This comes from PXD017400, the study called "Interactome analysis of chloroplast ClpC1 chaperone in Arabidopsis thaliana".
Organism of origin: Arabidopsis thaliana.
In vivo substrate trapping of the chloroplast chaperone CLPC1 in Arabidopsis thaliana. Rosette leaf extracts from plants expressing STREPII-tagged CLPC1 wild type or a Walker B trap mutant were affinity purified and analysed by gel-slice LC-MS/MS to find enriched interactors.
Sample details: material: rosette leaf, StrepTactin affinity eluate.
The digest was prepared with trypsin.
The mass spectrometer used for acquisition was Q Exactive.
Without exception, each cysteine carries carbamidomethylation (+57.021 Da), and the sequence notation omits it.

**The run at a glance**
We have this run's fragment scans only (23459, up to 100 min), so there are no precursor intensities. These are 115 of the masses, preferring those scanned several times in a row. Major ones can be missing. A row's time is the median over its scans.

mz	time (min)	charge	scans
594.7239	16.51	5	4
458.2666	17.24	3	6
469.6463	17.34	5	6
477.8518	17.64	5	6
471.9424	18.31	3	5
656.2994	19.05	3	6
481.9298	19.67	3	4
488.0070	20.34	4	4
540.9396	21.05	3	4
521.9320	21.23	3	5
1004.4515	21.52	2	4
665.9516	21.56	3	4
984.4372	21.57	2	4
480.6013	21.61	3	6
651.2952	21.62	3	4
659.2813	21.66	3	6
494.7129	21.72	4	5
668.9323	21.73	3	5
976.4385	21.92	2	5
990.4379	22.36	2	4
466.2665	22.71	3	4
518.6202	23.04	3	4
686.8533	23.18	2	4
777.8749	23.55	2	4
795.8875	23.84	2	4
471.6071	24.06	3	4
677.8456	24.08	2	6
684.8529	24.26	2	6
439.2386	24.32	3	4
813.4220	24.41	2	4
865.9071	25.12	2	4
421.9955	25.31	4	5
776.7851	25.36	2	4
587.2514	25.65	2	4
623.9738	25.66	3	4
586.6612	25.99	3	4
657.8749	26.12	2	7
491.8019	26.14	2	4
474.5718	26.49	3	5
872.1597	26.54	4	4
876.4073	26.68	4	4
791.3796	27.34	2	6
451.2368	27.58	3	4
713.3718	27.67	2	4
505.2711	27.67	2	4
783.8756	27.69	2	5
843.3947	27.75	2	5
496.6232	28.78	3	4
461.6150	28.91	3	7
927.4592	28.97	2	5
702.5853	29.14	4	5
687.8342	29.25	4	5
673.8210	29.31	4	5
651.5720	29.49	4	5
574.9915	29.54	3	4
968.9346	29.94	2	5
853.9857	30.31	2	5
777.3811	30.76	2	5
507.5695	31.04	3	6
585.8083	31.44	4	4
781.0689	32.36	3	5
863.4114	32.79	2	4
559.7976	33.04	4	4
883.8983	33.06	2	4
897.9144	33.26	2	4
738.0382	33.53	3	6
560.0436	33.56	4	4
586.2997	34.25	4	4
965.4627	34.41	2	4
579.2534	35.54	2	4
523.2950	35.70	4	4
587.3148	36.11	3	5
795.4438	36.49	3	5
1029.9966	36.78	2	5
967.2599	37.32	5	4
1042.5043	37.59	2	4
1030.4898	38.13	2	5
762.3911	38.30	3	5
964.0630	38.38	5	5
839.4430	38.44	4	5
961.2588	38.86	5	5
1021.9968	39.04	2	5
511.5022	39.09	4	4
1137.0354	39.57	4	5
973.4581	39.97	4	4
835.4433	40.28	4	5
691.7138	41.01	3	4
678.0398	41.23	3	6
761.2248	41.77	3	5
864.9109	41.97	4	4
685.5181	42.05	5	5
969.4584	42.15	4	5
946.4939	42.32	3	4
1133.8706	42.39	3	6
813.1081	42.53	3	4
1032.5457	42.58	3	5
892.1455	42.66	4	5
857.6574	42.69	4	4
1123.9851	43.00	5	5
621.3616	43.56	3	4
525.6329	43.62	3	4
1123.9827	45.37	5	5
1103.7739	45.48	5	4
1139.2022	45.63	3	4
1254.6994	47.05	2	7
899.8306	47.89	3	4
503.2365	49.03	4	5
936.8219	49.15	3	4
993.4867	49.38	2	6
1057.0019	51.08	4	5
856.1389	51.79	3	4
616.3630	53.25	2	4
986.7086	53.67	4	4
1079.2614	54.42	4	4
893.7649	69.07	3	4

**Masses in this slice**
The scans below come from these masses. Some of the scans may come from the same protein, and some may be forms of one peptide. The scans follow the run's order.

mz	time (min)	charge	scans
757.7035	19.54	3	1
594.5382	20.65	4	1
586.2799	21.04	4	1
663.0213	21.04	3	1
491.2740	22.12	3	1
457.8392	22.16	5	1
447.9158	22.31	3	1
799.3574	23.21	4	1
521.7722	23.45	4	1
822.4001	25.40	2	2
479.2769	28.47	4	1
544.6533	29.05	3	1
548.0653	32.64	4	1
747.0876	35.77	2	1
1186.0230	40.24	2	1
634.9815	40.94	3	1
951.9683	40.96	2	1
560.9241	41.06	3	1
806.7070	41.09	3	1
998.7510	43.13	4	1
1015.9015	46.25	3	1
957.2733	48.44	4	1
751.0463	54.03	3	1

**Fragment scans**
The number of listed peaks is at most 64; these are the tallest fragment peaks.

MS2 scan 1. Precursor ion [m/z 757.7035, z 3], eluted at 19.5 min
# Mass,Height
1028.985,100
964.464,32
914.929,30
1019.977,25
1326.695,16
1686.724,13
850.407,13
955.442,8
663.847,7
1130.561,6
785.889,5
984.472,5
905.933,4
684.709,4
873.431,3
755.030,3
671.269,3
Ranked matches:
1. TIEVEEDEPVKEGEEGEPKK (very likely)
Protein: Heat shock protein 90-5, chloroplastic (HSP90-5, Q9SIF2)
What each peak is: y18^2+ = 1028.99, y17^2+ = 964.46, y16^2+ = 914.93, y18-18^2+ = 1019.98, y12 = 1326.70, y15^2+ = 850.41, y12^2+ = 663.85, y14^2+ = 785.89, y9-18 = 984.47, y8 = 873.43

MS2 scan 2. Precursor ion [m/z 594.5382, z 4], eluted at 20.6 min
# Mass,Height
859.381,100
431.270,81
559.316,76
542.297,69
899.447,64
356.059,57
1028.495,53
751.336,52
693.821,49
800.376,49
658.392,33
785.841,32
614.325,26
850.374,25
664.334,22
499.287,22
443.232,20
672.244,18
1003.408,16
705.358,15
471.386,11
Ranked matches:
1. KGELADGEVEKDDDSEVQIGNK (very likely)
Protein: Brefeldin A-inhibited guanine nucleotide-exchange protein 3 (BIG3, Q9LPC5)
What each peak is: b16^2+ = 859.38, y4 = 431.27, y5 = 559.32, y5-17 = 542.30, b9 = 899.45, b10 = 1028.50, b14^2+ = 751.34, b13^2+ = 693.82, b8 = 800.38, y6 = 658.39, b15-18^2+ = 785.84, b6 = 614.33, b16-18^2+ = 850.37, b5 = 499.29

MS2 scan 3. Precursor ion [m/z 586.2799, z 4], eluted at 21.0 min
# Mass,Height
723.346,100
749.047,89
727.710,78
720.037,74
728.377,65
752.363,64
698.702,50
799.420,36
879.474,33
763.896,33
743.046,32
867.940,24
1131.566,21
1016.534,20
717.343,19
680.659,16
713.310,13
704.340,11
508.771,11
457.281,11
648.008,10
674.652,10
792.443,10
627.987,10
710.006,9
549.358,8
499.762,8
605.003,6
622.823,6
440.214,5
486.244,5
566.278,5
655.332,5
Ranked matches:
1. SSGDNFHAAPNIDHSQDFVRK (near certain)
Protein: Alpha-amylase 3, chloroplastic (AMY3, Q94A41)
What each peak is: y19^3+ = 723.35, y12^2+ = 728.38, y20^3+ = 752.36, y14^2+ = 799.42, y7 = 879.47, y13^2+ = 763.90, y15^2+ = 867.94, y9 = 1131.57, y8 = 1016.53, y18^3+ = 704.34, y8^2+ = 508.77, y6 = 792.44, y16^3+ = 627.99, y4 = 549.36, y8-18^2+ = 499.76, y10^2+ = 622.82, internal PNID = 440.21, y9^2+ = 566.28

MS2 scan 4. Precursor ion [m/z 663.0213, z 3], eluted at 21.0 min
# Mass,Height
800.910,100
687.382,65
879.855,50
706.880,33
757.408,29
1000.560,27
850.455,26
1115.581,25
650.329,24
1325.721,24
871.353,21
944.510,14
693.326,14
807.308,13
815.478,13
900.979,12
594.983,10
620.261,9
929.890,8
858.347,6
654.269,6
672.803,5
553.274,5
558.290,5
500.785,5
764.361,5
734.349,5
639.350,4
Ranked matches:
1. VSTVSTSPIDGQKPGTSGLR (near certain)
Protein: phosphoglucomutase (alpha-D-glucose-1,6-bisphosphate-dependent) (AT9943_LOCUS2029, A0A7G2DSK9)
What each peak is: y16^2+ = 800.91, y7 = 687.38, y14^2+ = 706.88, y15^2+ = 757.41, y10 = 1000.56, y17^2+ = 850.46, y11 = 1115.58, y13 = 1325.72, y19^2+ = 944.51, y8 = 815.48, y18^2+ = 900.98, y11^2+ = 558.29, y10^2+ = 500.79, internal PIDGQK = 639.35

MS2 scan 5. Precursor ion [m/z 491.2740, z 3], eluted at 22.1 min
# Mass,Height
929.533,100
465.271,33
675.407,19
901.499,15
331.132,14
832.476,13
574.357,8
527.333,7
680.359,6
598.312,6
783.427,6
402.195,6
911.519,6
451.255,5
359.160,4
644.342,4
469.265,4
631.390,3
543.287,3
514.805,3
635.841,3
Ranked matches:
1. ALTEQPMLSGRLR (very likely)
Protein: At5g02890 (At5g02890, Q9LYZ6)
What each peak is: y8 = 929.53, y8^2+ = 465.27, y7 = 832.48, y8-18 = 911.52, y11^2+ = 644.34, b5 = 543.29, y11-17^2+ = 635.84

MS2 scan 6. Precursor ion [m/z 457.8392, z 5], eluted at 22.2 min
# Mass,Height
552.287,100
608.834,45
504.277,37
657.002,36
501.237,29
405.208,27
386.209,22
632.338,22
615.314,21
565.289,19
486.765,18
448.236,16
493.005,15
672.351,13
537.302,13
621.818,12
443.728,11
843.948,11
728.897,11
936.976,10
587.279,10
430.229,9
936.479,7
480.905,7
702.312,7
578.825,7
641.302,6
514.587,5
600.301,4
Ranked matches:
1. MGKPGQTEITLKDDLPDRDR (near certain)
Protein: Protein TIC110, chloroplastic (TIC110, Q8LPR9)
What each peak is: y17^3+ = 657.00, y8^2+ = 501.24, y6^2+ = 386.21, y9^2+ = 565.29, y11^2+ = 672.35, y10^2+ = 621.82, y7^2+ = 443.73, y14^2+ = 843.95, y12^2+ = 728.90, y16^2+ 13C = 936.98, y16^2+ = 936.48, y5-17 = 641.30

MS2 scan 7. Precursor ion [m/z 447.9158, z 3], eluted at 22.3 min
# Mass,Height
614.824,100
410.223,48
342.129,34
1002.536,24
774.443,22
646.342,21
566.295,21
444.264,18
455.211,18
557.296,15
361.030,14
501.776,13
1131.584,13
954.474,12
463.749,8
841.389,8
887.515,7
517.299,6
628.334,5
Ranked matches:
1. LPEDIKEEIQK (near certain)
Protein: 4-alpha-glucanotransferase DPE2 (DPE2, Q8RXD9)
What each peak is: y10^2+ = 614.82, internal PED = 342.13, y8 = 1002.54, y6 = 774.44, y5 = 646.34, y9^2+ = 566.30, y7^2+ = 444.26, b4 = 455.21, y9-18^2+ = 557.30, y8^2+ = 501.78, y9 = 1131.58, b8 = 954.47, y7 = 887.52, y4 = 517.30, y5-18 = 628.33

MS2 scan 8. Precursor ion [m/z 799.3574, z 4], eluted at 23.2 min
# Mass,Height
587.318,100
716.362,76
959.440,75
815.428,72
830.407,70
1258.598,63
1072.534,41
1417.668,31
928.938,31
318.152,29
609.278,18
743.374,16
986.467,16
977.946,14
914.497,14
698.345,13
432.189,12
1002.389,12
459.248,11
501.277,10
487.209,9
Ranked matches:
1. VEEEEESSTVNEGDDKSGETEVVEPSEVR (toss-up)
Protein: Heat shock protein 90-5, chloroplastic (HSP90-5, Q9SIF2), if the peptide is right
What each peak is: y5 = 587.32, y6 = 716.36, y7 = 815.43, y8 = 914.50, y6-18 = 698.35, b9-18 = 1002.39, b4 = 487.21

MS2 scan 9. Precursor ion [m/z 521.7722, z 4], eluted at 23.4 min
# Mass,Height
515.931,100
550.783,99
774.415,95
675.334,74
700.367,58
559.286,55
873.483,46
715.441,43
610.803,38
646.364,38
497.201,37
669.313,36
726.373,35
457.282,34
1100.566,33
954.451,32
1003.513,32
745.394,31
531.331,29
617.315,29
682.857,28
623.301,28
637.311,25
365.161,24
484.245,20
Ranked matches: no reliable match

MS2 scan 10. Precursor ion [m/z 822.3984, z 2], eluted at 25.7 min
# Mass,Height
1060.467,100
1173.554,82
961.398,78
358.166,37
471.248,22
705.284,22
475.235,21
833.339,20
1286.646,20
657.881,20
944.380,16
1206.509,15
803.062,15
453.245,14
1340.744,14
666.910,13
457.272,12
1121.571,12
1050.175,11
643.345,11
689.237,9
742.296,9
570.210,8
Ranked matches:
1. EVEILVQQDDGGGER (near certain)
Protein: ABC transporter F family member 1 (ABCF1, Q9FJH6)
What each peak is: y10 = 1060.47, y11 = 1173.55, y9 = 961.40, b3 = 358.17, b4 = 471.25, y7 = 705.28, y5 = 475.24, y8 = 833.34, y12 = 1286.65, y9-17 = 944.38, b4-18 = 453.25

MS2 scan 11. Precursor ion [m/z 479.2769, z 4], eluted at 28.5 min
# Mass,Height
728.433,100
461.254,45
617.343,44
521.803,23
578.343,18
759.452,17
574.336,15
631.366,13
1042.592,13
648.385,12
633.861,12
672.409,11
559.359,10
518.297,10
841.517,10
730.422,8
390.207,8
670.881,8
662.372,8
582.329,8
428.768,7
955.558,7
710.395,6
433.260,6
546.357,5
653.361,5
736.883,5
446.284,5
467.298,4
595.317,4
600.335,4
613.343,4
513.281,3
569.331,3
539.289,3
Ranked matches:
1. KGFGALGQLSNIPLKQDK (near certain)
Protein: Alpha-amylase 3, chloroplastic (AMY3, Q94A41)
What each peak is: y6 = 728.43, b5 = 461.25, y9^2+ = 521.80, y10^2+ = 578.34, b6 = 574.34, b7 = 631.37, y9 = 1042.59, y11-17^2+ = 633.86, y4 = 518.30, y7 = 841.52, y12^2+ = 670.88, y12-17^2+ = 662.37, internal PLKQD = 582.33, y8 = 955.56, a5 = 433.26, internal PLKQ = 467.30, b7-18 = 613.34, y9-17^2+ = 513.28, y10-18^2+ = 569.33

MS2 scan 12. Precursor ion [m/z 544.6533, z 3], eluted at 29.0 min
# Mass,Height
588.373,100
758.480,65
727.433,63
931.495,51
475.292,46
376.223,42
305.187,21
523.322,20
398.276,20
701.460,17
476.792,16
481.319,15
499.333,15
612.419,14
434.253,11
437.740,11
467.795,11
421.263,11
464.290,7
Ranked matches:
1. M(+15.99)KKSIETPLLLNTK (toss-up)
Protein: Protein DETOXIFICATION 9 (DTX9, Q9C9M8), if the peptide is right
What each peak is: y5 = 588.37, b8 = 931.50, y4 = 475.29, prec-64^3+ = 523.32, y6 = 701.46

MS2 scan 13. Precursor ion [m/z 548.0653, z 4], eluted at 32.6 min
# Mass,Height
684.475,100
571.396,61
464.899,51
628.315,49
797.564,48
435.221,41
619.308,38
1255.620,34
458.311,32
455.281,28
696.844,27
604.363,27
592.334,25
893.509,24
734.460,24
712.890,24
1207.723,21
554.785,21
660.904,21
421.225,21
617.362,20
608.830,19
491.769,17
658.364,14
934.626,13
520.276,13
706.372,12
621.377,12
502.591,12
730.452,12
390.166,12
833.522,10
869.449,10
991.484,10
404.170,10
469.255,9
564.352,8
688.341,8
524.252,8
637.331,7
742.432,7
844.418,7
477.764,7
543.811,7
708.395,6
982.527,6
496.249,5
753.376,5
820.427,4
Ranked matches:
1. VEGINDVAALSALKKALWYK (toss-up)
Protein: At3g32092 (Q6NM08), if the peptide is right
What each peak is: y10^2+ = 604.36, y10 = 1207.72, y11^2+ = 660.90, b9 = 869.45, prec-17^4+ = 543.81, b10 = 982.53, y3 = 496.25

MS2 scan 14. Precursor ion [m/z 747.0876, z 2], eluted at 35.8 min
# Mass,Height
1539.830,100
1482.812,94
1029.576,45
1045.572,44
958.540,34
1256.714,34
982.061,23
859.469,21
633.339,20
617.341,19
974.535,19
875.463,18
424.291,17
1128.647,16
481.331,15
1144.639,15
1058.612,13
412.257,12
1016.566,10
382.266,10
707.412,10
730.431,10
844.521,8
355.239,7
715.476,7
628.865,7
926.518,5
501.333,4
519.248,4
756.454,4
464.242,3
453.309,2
Ranked matches: unassigned

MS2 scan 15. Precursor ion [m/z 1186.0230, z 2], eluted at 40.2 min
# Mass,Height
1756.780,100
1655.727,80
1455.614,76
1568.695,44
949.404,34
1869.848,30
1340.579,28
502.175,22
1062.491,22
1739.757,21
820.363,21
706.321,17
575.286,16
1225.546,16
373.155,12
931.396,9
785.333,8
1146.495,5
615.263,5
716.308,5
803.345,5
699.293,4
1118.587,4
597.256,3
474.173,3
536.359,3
Ranked matches:
1. NEEELTSLDDYIENMGENQK (near certain)
Protein: Heat shock protein 90-5, chloroplastic (HSP90-5, Q9SIF2)
What each peak is: y15 = 1756.78, y14 = 1655.73, y12 = 1455.61, y13 = 1568.70, y8 = 949.40, y16 = 1869.85, y11 = 1340.58, b4 = 502.18, y9 = 1062.49, y15-17 = 1739.76, y7 = 820.36, y6 = 706.32, y5 = 575.29, y10 = 1225.55, y8-18 = 931.40, b7-18 = 785.33, b10 = 1146.50, b5 = 615.26, b6 = 716.31, b7 = 803.35, b6-17 = 699.29, b5-18 = 597.26

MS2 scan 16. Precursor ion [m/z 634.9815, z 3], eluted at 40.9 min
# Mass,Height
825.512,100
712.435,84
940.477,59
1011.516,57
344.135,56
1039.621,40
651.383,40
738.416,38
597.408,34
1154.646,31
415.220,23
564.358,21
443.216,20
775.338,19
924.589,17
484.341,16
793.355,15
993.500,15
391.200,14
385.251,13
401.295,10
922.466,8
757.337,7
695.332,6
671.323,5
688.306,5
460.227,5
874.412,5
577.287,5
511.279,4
Ranked matches:
1. QYVWESVADSSSYLIR (near certain)
Protein: Heat shock protein 90-5, chloroplastic (HSP90-5, Q9SIF2)
What each peak is: y8 = 940.48, y9 = 1011.52, y5 = 651.38, y6 = 738.42, y4 = 564.36, b6-18 = 775.34, b6 = 793.36, y9-18 = 993.50, b3 = 391.20, y8-18 = 922.47, b5-18 = 688.31, b7-18 = 874.41, b4 = 577.29
Apparently also in the isolation window: LDDVIDLVIPR [z=2] - b4 = 443.22, y5 = 597.41, b6 = 671.32, y6 = 712.44, y8 = 924.59, y9 = 1039.62, y10 = 1154.65

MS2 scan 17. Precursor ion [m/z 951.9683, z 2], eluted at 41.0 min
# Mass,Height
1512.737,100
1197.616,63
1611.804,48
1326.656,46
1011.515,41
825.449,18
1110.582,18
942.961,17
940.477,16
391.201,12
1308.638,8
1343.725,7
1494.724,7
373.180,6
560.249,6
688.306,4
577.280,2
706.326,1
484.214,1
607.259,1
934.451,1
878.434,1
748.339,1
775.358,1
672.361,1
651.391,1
Same neutral mass as scan 16, at another charge and at about the same time. Shared peaks include that scan's b3, b4, y5, y8 and y9.
Ranked matches:
1. QYVWESVADSSSYLIR (near certain)
Protein: Heat shock protein 90-5, chloroplastic (HSP90-5, Q9SIF2)
What each peak is: y13 = 1512.74, y11 = 1197.62, y14 = 1611.80, y12 = 1326.66, y9 = 1011.52, y7 = 825.45, y10 = 1110.58, prec-18^2+ = 942.96, y8 = 940.48, b3 = 391.20, y12-18 = 1308.64, y13-18 = 1494.72, b4-17 = 560.25, b5-18 = 688.31, b4 = 577.28, b5 = 706.33, y5 = 651.39

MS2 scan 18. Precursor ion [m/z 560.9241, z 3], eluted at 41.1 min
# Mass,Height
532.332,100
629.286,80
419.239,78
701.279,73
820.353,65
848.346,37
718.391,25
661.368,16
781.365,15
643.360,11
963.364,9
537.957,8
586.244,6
Ranked matches:
1. VFISDDFDGELFPR and an aluminium ion in place of three protons (+23.958 Da), position not fixed by the fragments (very likely)
Protein: Heat shock protein 90-5, chloroplastic (HSP90-5, Q9SIF2) (or a close relative)
What each peak is: y4 = 532.33, y3 = 419.24, b6 = 701.28, a7 = 820.35, b7 = 848.35, y6 = 718.39, y5 = 661.37, y5-18 = 643.36, b8 = 963.36, b5 = 586.24

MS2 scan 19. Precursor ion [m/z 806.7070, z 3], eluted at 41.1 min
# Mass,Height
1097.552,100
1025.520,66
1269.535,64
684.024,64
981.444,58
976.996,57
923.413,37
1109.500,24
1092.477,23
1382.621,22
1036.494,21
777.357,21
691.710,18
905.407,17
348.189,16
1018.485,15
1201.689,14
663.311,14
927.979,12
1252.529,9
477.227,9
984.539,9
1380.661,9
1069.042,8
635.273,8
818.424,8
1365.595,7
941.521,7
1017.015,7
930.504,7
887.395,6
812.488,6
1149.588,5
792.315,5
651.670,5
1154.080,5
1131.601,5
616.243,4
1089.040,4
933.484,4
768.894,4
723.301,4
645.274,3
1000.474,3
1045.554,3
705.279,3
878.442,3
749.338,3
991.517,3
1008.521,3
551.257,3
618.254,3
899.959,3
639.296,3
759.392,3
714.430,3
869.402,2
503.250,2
Ranked matches:
1. ISSGTGSGFEILCQGFNWESNK (very likely)
Protein: Alpha-amylase 3, chloroplastic (AMY3, Q94A41)
What each peak is: y10 = 1269.54, y8 = 981.44, b10 = 923.41, y9 = 1109.50, y9-17 = 1092.48, y11 = 1382.62, b11 = 1036.49, y6 = 777.36, b10-18 = 905.41, y3 = 348.19, b11-18 = 1018.49, y5 = 663.31, y10-17 = 1252.53, y4 = 477.23, y10^2+ = 635.27, y11-17 = 1365.60, b12 = 1149.59, b6 = 503.25

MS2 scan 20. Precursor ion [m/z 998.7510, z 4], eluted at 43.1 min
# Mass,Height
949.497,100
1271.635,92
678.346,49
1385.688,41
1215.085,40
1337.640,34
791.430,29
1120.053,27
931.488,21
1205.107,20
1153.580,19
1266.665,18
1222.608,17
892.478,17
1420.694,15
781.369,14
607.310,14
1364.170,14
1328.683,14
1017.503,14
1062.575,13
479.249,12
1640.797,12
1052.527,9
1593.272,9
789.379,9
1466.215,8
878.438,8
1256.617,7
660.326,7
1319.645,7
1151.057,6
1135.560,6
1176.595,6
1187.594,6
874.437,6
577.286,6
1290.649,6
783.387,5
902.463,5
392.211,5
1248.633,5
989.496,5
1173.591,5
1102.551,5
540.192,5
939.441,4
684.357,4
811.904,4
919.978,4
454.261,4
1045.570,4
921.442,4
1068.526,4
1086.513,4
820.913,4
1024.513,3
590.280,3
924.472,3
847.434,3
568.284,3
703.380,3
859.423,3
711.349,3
Ranked matches:
1. IKPDPDN(+0.98)GTITITDTGIGMTKEELIDCLGTIAQSGTSK (very likely)
Protein: Heat shock protein 90-5, chloroplastic (HSP90-5, Q9SIF2)
What each peak is: y10 = 949.50, b24^2+ = 1271.64, y7 = 678.35, b26^2+ = 1385.69, b23^2+ = 1215.09, y13 = 1337.64, y8 = 791.43, y21^2+ = 1120.05, y10-18 = 931.49, y23^2+ = 1205.11, b11 = 1153.58, b12 = 1266.67, y12 = 1222.61, y9 = 892.48, b7 = 781.37, y6 = 607.31, y19-17^2+ = 1017.50, y11 = 1062.58, y5 = 479.25, b16 = 1640.80, b10 = 1052.53, y7-18 = 660.33, y13-18 = 1319.65, b11-18 = 1135.56, y22^2+ = 1176.60, b11^2+ = 577.29, b15-18^2+ = 783.39, y4 = 392.21, b12-18 = 1248.63, internal PDPDN(+0.98) = 540.19, b9 = 939.44, b13^2+ = 684.36, b16-18^2+ = 811.90, b4 = 454.26, y11-17 = 1045.57, b9-18 = 921.44, b16^2+ = 820.91, y6-17 = 590.28, b11-18^2+ = 568.28

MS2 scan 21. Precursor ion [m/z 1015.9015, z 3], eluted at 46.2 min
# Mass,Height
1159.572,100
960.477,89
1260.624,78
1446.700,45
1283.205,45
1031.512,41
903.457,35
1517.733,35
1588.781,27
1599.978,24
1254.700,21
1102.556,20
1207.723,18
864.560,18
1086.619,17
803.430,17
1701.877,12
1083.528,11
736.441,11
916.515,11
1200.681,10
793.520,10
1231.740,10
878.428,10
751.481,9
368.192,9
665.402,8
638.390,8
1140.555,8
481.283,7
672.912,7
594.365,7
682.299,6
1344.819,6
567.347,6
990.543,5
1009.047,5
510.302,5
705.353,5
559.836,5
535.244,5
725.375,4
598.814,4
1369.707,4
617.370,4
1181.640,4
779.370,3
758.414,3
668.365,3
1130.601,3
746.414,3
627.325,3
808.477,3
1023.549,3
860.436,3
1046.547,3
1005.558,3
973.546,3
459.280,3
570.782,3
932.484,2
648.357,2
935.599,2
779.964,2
Ranked matches:
1. ILKPDLIAPGVNILAAWTGAAGPTGLASDSR (near certain)
Protein: Subtilisin-like protease SBT1.7 (SBT1.7, O65351)
What each peak is: y13 = 1159.57, y10 = 960.48, y14 = 1260.62, y15 = 1446.70, b27-17^2+ = 1283.21, y11 = 1031.51, y9 = 903.46, y16 = 1517.73, y17 = 1588.78, b16 = 1599.98, y12 = 1102.56, b8 = 864.56, y18 = 1701.88, b7 = 793.52, b12 = 1231.74, internal PGVN = 368.19, b13^2+ = 672.91, internal PGVNIL = 594.37, b13 = 1344.82, b5 = 567.35, y7 = 705.35, y5 = 535.24

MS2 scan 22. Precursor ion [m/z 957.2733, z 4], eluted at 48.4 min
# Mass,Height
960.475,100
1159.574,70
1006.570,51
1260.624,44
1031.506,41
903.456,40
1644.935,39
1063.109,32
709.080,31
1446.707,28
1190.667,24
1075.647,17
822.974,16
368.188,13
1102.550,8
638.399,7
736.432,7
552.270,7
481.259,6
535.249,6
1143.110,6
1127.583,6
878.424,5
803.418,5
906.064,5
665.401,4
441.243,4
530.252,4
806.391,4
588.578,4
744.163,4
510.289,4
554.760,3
Against scan 21, this peptide measures about 780.38 Da heavier. Shared peaks include that scan's y5, y9, y10, y11, y12, y13, y14 and y15. Moved by the same mass, divided by the ion's charge: scan 21's b8 to 1644.94 (b16 here), b13^2+ to 1063.11 (b21^2+ here).
Ranked matches:
1. GPNSITPNILKPDLIAPGVNILAAWTGAAGPTGLASDSR (very likely)
Protein: Subtilisin-like protease SBT1.7 (SBT1.7, O65351)
What each peak is: y10 = 960.48, y13 = 1159.57, b20^2+ = 1006.57, y14 = 1260.62, y11 = 1031.51, y9 = 903.46, b16 = 1644.94, b21^2+ = 1063.11, y15 = 1446.71, b16^2+ = 822.97, y12 = 1102.55, y5 = 535.25

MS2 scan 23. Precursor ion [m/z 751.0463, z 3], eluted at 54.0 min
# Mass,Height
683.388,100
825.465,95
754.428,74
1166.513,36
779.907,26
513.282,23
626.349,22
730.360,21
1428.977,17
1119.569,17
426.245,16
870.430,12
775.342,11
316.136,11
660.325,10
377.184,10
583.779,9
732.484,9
Ranked matches:
1. DTSGVSEVIYDM(+15.99)IAAGLSPGPR (very likely)
Protein: T6K12.12 protein (T6K12.12, Q9M8Y2)
What each peak is: y7 = 683.39, y9 = 825.47, y8 = 754.43, b11 = 1166.51, y15-17^2+ = 779.91, y5 = 513.28, y14-17^2+ = 730.36, y4 = 426.25, b9-18 = 870.43, b8 = 775.34

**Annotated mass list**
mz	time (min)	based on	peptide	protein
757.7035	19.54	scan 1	TIEVEEDEPVKEGEEGEPKK	HSP90-5
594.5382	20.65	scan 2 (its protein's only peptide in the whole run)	KGELADGEVEKDDDSEVQIGNK	BIG3 (rests on one peptide)
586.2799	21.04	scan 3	SSGDNFHAAPNIDHSQDFVRK	AMY3
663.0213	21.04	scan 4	VSTVSTSPIDGQKPGTSGLR	phosphoglucomutase (alpha-D-glucose-1,6-bisphosphate-dependent) (A0A7G2DSK9)
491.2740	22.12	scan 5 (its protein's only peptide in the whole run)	ALTEQPMLSGRLR	At5g02890 (Q9LYZ6) (rests on one peptide)
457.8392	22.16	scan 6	MGKPGQTEITLKDDLPDRDR	TIC110
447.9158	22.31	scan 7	LPEDIKEEIQK	DPE2
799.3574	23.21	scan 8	VEEEEESSTVNEGDDKSGETEVVEPSEVR (uncertain)	HSP90-5, if the peptide is right
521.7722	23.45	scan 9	no label	-
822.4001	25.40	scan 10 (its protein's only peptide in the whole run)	EVEILVQQDDGGGER	ABCF1 (rests on one peptide)
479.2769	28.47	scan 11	KGFGALGQLSNIPLKQDK	AMY3
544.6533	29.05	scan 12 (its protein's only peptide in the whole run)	M(+15.99)KKSIETPLLLNTK (uncertain)	DTX9, if the peptide is right (rests on one peptide)
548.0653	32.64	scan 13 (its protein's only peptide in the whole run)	VEGINDVAALSALKKALWYK (uncertain)	At3g32092 (Q6NM08), if the peptide is right (rests on one peptide)
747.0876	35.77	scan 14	no label	-
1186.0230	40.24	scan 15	NEEELTSLDDYIENMGENQK	HSP90-5
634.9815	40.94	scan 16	QYVWESVADSSSYLIR	HSP90-5
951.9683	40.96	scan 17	QYVWESVADSSSYLIR	HSP90-5
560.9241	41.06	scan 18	VFISDDFDGELFPR + an aluminium ion in place of three protons (+23.958 Da) (site open)	HSP90-5 (or a close relative)
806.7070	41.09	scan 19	ISSGTGSGFEILCQGFNWESNK	AMY3
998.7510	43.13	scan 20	IKPDPDN(+0.98)GTITITDTGIGMTKEELIDCLGTIAQSGTSK	HSP90-5
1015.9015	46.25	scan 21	ILKPDLIAPGVNILAAWTGAAGPTGLASDSR	SBT1.7
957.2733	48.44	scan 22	GPNSITPNILKPDLIAPGVNILAAWTGAAGPTGLASDSR	SBT1.7
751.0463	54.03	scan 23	DTSGVSEVIYDM(+15.99)IAAGLSPGPR	T6K12.12

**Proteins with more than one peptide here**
- Scans 1, 15, 16, 17, 18 and 20: 5 peptides of Heat shock protein 90-5, chloroplastic (HSP90-5, Q9SIF2). These scans cover residues 139-176, 223-238, 295-314, 408-421 and 513-532 of its 780 residues. 1 of the peptides could also come from a close relative. Scan 8 may belong here too.
- Scans 3, 11 and 19: 3 peptides of Alpha-amylase 3, chloroplastic (AMY3, Q94A41). These scans cover residues 228-245, 487-508 and 625-645 of its 887 residues.
- Scans 21 and 22: 2 peptides of Subtilisin-like protease SBT1.7 (SBT1.7, O65351). These scans cover residues 493-531 of its 757 residues.